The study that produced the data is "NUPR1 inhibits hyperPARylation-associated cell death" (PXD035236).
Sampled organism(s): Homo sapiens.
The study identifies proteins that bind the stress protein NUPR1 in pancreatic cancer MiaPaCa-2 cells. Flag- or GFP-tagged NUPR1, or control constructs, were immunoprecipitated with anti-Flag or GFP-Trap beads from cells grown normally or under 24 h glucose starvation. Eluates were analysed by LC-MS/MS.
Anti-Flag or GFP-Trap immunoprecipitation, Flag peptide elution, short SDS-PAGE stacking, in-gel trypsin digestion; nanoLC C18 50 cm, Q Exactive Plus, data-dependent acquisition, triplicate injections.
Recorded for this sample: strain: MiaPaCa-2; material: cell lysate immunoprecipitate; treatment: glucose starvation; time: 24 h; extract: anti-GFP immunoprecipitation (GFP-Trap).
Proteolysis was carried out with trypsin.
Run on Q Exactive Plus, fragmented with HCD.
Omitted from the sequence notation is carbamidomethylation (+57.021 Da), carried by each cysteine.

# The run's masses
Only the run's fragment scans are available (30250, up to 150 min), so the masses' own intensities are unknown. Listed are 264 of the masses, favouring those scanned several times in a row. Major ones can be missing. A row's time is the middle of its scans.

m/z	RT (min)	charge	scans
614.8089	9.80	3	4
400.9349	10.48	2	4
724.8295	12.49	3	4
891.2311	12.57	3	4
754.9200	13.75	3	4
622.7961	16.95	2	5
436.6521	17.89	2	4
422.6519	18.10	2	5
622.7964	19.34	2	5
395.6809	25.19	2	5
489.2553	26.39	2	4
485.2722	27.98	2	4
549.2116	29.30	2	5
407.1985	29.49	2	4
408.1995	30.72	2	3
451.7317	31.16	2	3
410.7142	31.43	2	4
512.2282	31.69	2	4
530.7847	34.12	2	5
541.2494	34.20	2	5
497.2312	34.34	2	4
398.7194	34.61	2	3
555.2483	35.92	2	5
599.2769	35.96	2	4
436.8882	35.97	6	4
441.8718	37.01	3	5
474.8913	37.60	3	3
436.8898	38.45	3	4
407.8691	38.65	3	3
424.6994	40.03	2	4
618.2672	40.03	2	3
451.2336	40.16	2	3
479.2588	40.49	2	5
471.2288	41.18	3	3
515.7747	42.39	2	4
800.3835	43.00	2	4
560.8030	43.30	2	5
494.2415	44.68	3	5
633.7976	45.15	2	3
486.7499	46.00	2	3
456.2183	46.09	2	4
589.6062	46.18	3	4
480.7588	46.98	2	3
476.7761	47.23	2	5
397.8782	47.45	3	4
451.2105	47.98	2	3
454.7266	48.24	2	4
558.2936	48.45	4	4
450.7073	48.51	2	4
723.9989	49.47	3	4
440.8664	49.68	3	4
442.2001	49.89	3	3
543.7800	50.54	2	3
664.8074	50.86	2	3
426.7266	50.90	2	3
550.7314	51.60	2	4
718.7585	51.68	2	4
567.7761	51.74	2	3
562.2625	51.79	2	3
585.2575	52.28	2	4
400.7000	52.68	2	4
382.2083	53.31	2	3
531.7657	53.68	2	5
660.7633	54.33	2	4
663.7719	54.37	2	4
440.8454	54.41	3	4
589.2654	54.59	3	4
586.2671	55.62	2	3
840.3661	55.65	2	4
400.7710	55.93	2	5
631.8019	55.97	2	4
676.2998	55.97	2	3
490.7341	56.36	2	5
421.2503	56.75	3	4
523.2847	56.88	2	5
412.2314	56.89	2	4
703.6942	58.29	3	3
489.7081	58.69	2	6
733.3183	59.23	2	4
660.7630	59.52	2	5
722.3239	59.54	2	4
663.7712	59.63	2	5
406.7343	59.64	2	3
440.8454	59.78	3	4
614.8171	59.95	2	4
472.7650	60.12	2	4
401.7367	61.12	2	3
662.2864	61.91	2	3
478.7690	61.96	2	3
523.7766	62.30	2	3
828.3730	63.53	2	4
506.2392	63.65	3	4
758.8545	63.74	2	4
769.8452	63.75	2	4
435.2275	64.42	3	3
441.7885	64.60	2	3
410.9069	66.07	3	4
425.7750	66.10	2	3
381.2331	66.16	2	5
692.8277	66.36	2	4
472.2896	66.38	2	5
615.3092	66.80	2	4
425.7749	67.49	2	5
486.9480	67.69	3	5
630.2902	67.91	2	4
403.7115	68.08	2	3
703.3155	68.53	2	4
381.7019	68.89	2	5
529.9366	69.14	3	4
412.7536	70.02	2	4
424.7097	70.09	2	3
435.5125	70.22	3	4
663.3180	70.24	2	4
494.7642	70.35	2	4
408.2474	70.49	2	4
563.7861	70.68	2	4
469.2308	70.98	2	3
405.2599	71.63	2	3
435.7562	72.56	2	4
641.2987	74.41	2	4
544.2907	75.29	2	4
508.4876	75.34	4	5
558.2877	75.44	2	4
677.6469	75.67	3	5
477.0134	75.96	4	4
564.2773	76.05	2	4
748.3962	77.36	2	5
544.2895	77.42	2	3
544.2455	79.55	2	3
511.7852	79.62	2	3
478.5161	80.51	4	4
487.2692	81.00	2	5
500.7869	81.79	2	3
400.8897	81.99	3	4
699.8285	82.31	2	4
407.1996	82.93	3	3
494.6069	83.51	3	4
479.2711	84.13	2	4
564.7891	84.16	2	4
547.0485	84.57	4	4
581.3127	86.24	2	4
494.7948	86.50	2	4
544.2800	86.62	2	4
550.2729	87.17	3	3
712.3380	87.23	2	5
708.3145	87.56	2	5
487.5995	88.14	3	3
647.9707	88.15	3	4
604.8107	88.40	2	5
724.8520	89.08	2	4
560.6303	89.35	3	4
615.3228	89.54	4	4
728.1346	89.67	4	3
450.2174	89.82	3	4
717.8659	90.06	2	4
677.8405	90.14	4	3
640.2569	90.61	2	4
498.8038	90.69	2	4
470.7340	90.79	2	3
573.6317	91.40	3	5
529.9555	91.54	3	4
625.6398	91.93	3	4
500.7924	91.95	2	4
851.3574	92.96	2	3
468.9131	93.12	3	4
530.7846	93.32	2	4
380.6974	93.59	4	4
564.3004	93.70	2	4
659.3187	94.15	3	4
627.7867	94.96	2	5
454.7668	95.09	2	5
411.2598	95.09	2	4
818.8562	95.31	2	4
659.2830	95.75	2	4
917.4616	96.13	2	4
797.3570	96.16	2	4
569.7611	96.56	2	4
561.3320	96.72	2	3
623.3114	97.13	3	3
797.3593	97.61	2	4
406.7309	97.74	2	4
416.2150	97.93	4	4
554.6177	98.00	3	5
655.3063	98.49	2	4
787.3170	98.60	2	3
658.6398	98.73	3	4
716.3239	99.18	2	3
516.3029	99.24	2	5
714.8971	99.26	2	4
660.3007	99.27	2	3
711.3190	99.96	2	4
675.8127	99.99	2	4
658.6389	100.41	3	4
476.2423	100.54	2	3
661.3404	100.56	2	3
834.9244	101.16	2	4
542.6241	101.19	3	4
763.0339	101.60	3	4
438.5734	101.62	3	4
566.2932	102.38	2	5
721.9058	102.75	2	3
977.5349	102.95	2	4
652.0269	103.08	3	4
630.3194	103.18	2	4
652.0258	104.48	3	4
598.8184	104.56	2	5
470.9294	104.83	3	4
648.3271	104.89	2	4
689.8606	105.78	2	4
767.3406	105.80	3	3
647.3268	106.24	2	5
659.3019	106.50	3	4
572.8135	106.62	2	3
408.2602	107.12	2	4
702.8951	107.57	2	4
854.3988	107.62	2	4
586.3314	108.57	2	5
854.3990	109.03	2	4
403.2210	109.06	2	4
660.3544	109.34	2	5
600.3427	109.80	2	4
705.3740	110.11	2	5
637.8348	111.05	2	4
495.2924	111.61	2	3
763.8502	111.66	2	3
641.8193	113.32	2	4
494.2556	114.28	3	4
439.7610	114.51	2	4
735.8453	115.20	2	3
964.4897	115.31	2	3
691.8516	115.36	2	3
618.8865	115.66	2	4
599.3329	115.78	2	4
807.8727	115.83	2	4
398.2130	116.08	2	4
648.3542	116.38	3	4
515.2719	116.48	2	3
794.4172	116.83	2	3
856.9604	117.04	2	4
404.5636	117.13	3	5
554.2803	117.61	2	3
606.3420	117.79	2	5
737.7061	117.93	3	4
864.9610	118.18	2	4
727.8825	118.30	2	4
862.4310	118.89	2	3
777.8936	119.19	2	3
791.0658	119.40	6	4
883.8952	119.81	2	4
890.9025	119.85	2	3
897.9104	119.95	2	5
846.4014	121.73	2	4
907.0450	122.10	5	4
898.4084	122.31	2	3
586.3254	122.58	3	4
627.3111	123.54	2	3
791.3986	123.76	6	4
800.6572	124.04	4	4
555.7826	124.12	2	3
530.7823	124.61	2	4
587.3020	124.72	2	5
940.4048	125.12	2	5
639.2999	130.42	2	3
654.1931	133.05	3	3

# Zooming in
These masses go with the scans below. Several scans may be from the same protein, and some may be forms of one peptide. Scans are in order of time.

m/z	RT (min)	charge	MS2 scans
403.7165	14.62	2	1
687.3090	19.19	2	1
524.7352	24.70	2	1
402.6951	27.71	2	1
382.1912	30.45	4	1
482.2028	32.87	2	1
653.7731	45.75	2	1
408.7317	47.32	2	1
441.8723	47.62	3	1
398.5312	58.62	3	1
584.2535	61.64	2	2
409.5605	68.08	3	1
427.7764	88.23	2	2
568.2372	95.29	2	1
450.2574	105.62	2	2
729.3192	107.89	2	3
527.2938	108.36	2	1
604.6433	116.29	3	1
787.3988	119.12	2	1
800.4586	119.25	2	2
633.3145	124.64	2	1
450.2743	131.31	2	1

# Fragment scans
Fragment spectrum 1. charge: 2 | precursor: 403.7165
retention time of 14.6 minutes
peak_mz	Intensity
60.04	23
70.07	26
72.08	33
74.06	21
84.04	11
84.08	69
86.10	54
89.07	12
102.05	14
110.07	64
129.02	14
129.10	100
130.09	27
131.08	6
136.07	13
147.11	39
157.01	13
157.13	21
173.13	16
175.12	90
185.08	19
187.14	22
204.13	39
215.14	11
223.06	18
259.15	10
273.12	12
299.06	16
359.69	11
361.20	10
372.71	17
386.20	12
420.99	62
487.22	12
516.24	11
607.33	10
Ions assigned: none made
Leading candidate: no peptide assigned

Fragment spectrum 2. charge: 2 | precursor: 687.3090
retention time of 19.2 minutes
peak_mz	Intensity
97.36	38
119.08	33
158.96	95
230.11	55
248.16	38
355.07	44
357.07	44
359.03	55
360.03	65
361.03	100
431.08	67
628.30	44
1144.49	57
Ions assigned:
1144.49: y9
230.11: b2
628.30: y5
248.16: y2
Leading candidate: TQEQCVHNETK
Certainty: probable
Source protein: Dynamin-like GTPase OPA1, mitochondrial (OPA1, O60313)

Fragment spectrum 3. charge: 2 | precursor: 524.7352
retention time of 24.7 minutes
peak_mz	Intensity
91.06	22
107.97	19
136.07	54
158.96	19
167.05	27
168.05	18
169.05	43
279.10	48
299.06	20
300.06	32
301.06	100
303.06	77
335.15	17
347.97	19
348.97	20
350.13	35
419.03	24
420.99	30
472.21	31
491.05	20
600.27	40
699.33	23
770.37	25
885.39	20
Ions assigned:
136.07: immonium Y
279.10: b2
600.27: y4
350.13: b3
472.21: y3
770.37: y6
699.33: y5
885.39: y7
335.15: y2
Leading candidate: YDAVQHCR
Certainty: secure
Source protein: Choline-phosphate cytidylyltransferase A (PCYT1A, P49585)

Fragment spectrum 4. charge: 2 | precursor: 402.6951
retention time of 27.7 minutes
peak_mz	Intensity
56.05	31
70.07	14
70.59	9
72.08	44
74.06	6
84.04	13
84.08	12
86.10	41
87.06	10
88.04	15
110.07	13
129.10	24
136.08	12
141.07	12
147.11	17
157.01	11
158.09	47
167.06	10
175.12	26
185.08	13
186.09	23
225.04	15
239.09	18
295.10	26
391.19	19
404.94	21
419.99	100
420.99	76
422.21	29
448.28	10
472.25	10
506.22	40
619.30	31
Ions assigned:
158.09: a2
86.10: immonium L/I
506.22: y4
619.30: y5
175.12: y1
186.09: b2
391.19: y3
88.04: immonium D
87.06: a1
74.06: immonium T
Leading candidate: NAIDTDR
Certainty: probable
Source protein: Ubiquitin carboxyl-terminal hydrolase 24 (USP24, Q9UPU5)

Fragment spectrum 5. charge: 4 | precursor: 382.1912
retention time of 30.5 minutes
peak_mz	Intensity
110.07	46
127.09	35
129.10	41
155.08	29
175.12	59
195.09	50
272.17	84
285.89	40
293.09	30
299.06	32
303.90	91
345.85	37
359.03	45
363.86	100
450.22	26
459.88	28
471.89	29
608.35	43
Ions assigned:
272.17: y2
175.12: y1
129.10: b2 2+
Leading candidate: KKGCPPDDIENPR
Certainty: probable
Source protein: Integrin beta-1 (ITGB1, P05556)

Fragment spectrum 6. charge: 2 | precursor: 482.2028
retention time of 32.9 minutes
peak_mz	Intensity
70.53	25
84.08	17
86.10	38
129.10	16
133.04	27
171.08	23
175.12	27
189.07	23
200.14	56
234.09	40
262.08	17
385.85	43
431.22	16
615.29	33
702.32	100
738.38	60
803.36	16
Ions assigned:
702.32: y6
234.09: a2
615.29: y5
175.12: y1
133.04: a1
262.08: b2
803.36: y7
Leading candidate: CTSGGYYR
Certainty: secure
Source protein: Methylthioribulose-1-phosphate dehydratase (APIP, Q96GX9)

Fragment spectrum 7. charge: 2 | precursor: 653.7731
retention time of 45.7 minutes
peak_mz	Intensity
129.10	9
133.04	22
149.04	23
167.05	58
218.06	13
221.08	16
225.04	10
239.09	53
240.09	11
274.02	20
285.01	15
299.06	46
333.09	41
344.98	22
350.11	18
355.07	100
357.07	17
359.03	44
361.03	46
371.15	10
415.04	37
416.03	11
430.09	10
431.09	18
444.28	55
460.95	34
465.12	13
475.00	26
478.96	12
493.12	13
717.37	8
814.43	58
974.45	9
Ions assigned:
814.43: y8
444.28: y4
333.09: b3
133.04: a1
218.06: b2
493.12: b4
465.12: a4
371.15: internal PSAD
129.10: y1-H2O
974.45: y9
Leading candidate: CGDCPSADPTVK
Certainty: probable
Source protein: Elongator complex protein 1 (ELP1, O95163)

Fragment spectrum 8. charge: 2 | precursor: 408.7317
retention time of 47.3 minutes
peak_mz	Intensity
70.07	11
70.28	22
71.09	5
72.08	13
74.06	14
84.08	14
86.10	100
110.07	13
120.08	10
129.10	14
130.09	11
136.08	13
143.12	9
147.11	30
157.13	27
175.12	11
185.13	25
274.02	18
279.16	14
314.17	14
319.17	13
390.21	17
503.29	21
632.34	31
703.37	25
Ions assigned:
86.10: immonium L/I
632.34: y6
157.13: a2
185.13: b2
703.37: y7
503.29: y5
390.21: y4
314.17: b3
319.17: y3
175.12: y1
Leading candidate: LAELAGSR
Certainty: secure
Source protein: Mucosa-associated lymphoid tissue lymphoma translocation protein 1 (MALT1, Q9UDY8)

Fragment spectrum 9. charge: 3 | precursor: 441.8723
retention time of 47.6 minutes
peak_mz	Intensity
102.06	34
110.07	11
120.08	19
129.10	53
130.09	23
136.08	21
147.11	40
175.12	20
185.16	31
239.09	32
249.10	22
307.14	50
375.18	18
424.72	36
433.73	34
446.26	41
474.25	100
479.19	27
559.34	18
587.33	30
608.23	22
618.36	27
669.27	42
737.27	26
Ions assigned:
474.25: b4
129.10: y1-H2O
307.14: y2
147.11: y1
102.06: immonium E
587.33: b5
479.19: y4
737.27: y6
130.09: y1-NH3
608.23: y5
375.18: b3
559.34: a5
Leading candidate: RMSVIEEGDCK
Certainty: secure
Source protein: Glycogen phosphorylase, brain form (PYGB, P11216)

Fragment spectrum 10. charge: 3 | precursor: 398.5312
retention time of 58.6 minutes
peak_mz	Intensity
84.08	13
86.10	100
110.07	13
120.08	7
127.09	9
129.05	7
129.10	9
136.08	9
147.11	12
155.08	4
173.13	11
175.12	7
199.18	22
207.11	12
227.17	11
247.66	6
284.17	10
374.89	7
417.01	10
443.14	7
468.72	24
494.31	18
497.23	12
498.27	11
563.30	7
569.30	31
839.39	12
Ions assigned:
86.10: immonium L/I
468.72: y8 2+
494.31: y4
110.07: immonium H
84.08: immonium K-NH3
147.11: y1
497.23: y9 2+
839.39: y7
173.13: a2
284.17: y2
129.10: y1-H2O
127.09: internal GP-CO
443.14: internal PDDD
247.66: y4 2+
155.08: internal GP
Leading candidate: LSGPDDDPLHK
Certainty: secure
Source protein: Dipeptidyl peptidase 9 (DPP9, Q86TI2)

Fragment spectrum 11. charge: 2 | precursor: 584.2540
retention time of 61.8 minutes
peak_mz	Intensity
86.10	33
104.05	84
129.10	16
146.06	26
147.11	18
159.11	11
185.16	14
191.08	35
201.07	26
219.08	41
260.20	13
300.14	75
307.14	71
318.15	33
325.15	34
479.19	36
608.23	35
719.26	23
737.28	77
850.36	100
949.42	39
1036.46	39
Relative to scan 9, this peptide measures about 156.10 Da lighter. Recurring here: that scan's y1, y2, y4, y5 and y6. Moved by the same mass: scan 9's b3 to 219.08 (b2 here), b4 to 318.15 (b3 here).
Ions assigned:
850.36: y7
104.05: immonium M
737.28: y6
300.14: b3-H2O
307.14: y2
219.08: b2
949.42: y8
1036.46: y9
479.19: y4
191.08: a2
608.23: y5
318.15: b3
86.10: immonium L/I
201.07: b2-H2O
719.26: y6-H2O
147.11: y1
129.10: y1-H2O
Leading candidate: MSVIEEGDCK
Certainty: secure
Source protein: Glycogen phosphorylase, brain form (PYGB, P11216)

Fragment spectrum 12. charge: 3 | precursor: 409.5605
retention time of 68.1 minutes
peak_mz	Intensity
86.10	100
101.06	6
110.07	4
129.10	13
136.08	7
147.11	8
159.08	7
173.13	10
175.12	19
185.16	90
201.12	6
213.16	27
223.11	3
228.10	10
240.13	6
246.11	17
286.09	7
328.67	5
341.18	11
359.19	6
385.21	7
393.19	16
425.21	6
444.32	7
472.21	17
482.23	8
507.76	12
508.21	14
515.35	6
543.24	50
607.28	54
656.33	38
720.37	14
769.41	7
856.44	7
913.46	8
Ions assigned:
86.10: immonium L/I
185.16: a2
543.24: y4
656.33: y5
213.16: b2
175.12: y1
246.11: internal TGS
472.21: y3
507.76: y9 2+
228.10: y3-NH3 2+
173.13: internal VT-CO
913.46: y8
769.41: y6
856.44: y7
159.08: internal TG
385.21: y6 2+
359.19: internal TGSL
201.12: internal VT
328.67: y5 2+
110.07: immonium H
Leading candidate: LVTGSLIACHR
Certainty: secure
Source protein: Ubiquitin carboxyl-terminal hydrolase 24 (USP24, Q9UPU5)

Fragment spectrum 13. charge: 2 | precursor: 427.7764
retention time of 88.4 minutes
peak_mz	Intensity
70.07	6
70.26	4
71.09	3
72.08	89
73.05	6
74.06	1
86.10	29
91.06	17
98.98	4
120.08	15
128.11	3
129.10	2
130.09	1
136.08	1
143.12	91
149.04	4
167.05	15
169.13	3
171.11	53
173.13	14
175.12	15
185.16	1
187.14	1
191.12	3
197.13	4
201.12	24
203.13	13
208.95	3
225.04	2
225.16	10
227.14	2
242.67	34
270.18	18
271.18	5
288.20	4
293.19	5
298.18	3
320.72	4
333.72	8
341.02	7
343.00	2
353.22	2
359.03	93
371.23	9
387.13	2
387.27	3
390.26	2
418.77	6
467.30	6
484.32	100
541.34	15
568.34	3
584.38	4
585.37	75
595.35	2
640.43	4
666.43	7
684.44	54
Ions assigned:
72.08: immonium V
86.10: immonium L/I
371.23: y3-NH3
418.77: precursor-H2O 2+
70.07: immonium P
467.30: b5
271.18: b3
584.38: y5
298.18: b6 2+
595.35: b6
353.22: b4-NH3
129.10: y1-H2O
130.09: y1-NH3
Leading candidate: KAAVPQIK
Certainty: outside chance
Source protein: Cadherin-like and PC-esterase domain-containing protein 1 (CPED1, A4D0V7), if the peptide is right

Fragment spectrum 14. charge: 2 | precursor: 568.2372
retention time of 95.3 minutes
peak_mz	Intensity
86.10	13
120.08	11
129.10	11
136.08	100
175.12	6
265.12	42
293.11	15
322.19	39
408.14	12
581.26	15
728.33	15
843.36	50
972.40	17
Ions assigned:
136.08: immonium Y
843.36: y7
265.12: a2
322.19: y2
972.40: y8
581.26: y5
728.33: y6
293.11: b2
408.14: b3
120.08: immonium F
175.12: y1
Leading candidate: YEDFSGDFR
Certainty: secure
Source protein: Dedicator of cytokinesis protein 11 (DOCK11, Q5JSL3)

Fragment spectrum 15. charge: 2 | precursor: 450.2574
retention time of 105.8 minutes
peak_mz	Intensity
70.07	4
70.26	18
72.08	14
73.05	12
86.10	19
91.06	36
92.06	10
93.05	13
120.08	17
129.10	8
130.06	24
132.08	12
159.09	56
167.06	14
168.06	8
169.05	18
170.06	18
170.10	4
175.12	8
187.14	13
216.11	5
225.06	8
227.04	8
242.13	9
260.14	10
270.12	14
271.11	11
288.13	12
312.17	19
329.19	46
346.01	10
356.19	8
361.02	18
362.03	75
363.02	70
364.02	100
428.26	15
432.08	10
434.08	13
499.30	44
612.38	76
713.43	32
Ions assigned:
612.38: y6
159.09: immonium W
329.19: y3
499.30: y5
713.43: y7
86.10: immonium L/I
312.17: y3-NH3
428.26: y4
270.12: b2-H2O
72.08: immonium V
288.13: b2
260.14: a2
175.12: y1
70.07: immonium P
Leading candidate: WTLAVPGR
Certainty: secure
Source protein: Guanine nucleotide-binding protein subunit beta-like protein 1 (GNB1L, Q9BYB4)

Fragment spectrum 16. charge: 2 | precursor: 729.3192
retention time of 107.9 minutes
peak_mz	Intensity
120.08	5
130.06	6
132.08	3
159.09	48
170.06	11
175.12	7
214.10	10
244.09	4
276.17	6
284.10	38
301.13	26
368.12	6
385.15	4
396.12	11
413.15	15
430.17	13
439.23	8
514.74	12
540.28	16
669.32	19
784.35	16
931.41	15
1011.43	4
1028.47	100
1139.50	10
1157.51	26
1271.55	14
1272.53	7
Ions assigned:
1028.47: y8
159.09: immonium W
284.10: b2-NH3
1157.51: y9
301.13: b2
669.32: y5
784.35: y6
540.28: y4
931.41: y7
413.15: b3-NH3
1271.55: y10
430.17: b3
514.74: y8 2+
1139.50: y9-H2O
439.23: y3
175.12: y1
276.17: y2
120.08: immonium F
1011.43: y8-NH3
244.09: internal NE
Leading candidate: WNEPFDETYTR
Certainty: secure
Source protein: Serpin B9 (SERPINB9, P50453)

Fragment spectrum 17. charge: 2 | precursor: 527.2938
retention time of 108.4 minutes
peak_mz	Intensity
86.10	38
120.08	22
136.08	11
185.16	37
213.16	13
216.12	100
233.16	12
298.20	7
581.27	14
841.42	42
Ions assigned:
841.42: y7
86.10: immonium L/I
185.16: a2
213.16: b2
Leading candidate: VLKAQSDHR
Certainty: uncertain
Source protein: Ubiquitin carboxyl-terminal hydrolase 34 (USP34, Q70CQ2), if the peptide is right

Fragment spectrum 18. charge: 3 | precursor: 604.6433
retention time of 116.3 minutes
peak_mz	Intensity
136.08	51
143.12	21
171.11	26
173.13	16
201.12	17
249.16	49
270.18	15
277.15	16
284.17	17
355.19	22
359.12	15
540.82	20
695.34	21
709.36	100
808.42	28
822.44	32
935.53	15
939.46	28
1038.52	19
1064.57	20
Ions assigned:
709.36: y6
136.08: immonium Y
249.16: a2
822.44: y7
355.19: y6 2+
1064.57: y9
284.17: y2
277.15: b2
359.12: internal GADD
935.53: y8
Leading candidate: IYGADDIELLPEAQHK
Certainty: probable
Source protein: C-1-tetrahydrofolate synthase, cytoplasmic (MTHFD1, P11586)

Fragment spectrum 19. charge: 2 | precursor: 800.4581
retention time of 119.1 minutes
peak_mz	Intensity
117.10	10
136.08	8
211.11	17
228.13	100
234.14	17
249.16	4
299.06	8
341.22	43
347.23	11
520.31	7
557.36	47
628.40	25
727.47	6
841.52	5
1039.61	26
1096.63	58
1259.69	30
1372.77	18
Ions assigned:
228.13: b2
1096.63: y11
557.36: y5
341.22: b3
1259.69: y12
1039.61: y10
628.40: y6
1372.77: y13
211.11: b2-NH3
234.14: y2
347.23: y3
136.08: immonium Y
520.31: y10 2+
727.47: y7
841.52: y8
Leading candidate: VQLYGPTNVAPIISK
Certainty: secure
Source protein: Copine-7 (CPNE7, Q9UBL6)

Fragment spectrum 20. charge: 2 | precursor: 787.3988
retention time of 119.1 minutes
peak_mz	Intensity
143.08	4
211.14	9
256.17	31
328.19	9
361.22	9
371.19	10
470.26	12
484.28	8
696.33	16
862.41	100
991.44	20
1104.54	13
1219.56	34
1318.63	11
Ions assigned:
862.41: y8
1219.56: y11
256.17: b3
991.44: y9
1104.54: y10
470.26: b5
1318.63: y12
361.22: y3
328.19: internal LVD
143.08: b2
Leading candidate: AALVDLEPGTMDSVR
Certainty: secure
Source protein: Tubulin beta-6 chain (TUBB6, Q9BUF5)

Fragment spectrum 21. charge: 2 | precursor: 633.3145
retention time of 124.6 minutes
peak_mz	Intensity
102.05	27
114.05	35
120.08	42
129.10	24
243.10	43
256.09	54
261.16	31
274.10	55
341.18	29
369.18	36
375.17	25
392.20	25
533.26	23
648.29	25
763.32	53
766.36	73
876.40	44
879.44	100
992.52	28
Ions assigned:
879.44: y7
766.36: y6
274.10: b3
256.09: b3-H2O
369.18: b4-H2O
261.16: y2
992.52: y8
375.17: y3-NH3
392.20: y3
129.10: y1-H2O
Leading candidate: DGTILCTLMNK
Certainty: secure
Source protein: Calponin-2 (CNN2, Q99439)

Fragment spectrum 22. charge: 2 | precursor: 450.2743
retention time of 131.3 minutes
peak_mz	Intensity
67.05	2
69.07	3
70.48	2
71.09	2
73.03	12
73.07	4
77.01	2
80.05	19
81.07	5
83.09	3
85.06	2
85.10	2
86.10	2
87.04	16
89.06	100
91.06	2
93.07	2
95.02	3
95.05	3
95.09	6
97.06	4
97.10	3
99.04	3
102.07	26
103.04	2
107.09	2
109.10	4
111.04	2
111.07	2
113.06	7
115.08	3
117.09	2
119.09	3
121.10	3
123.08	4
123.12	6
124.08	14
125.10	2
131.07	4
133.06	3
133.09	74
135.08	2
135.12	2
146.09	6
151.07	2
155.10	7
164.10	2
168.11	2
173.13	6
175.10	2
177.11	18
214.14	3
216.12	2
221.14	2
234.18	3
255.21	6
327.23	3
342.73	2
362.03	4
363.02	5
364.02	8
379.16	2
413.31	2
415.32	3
Ions assigned: none made
Leading candidate: KGPSVQKR
Certainty: outside chance
Source protein: Protein lin-28 homolog B (LIN28B, Q6ZN17), if the peptide is right

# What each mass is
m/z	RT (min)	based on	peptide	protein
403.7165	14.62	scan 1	unknown	-
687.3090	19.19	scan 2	TQEQCVHNETK	OPA1
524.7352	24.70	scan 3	YDAVQHCR	PCYT1A
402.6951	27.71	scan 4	NAIDTDR	USP24
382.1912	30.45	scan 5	KKGCPPDDIENPR	ITGB1
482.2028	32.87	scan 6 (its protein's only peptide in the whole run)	CTSGGYYR	APIP (rests on one peptide)
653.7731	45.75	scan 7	CGDCPSADPTVK	ELP1
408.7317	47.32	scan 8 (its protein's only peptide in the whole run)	LAELAGSR	MALT1 (rests on one peptide)
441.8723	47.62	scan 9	RMSVIEEGDCK	PYGB
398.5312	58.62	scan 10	LSGPDDDPLHK	DPP9
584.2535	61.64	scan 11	MSVIEEGDCK	PYGB
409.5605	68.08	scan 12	LVTGSLIACHR	USP24
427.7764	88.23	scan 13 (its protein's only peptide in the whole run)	KAAVPQIK (only a guess)	CPED1, if the peptide is right (rests on one peptide)
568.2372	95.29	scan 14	YEDFSGDFR	DOCK11
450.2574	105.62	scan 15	WTLAVPGR	GNB1L
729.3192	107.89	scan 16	WNEPFDETYTR	SERPINB9
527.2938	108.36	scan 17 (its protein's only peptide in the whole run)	VLKAQSDHR (uncertain)	USP34, if the peptide is right (rests on one peptide)
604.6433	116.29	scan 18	IYGADDIELLPEAQHK	MTHFD1
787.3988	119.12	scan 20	AALVDLEPGTMDSVR	TUBB6
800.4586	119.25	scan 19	VQLYGPTNVAPIISK	CPNE7
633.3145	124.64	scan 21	DGTILCTLMNK	CNN2
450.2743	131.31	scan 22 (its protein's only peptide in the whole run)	KGPSVQKR (only a guess)	LIN28B, if the peptide is right (rests on one peptide)

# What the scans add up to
- Scans 4 and 12: 2 peptides of Ubiquitin carboxyl-terminal hydrolase 24 (USP24, Q9UPU5). These scans cover residues 425-431 and 671-681 of its 2620 residues.
- Scans 9 and 11: 2 peptides of Glycogen phosphorylase, brain form (PYGB, P11216). These scans cover residues 428-438 of its 843 residues.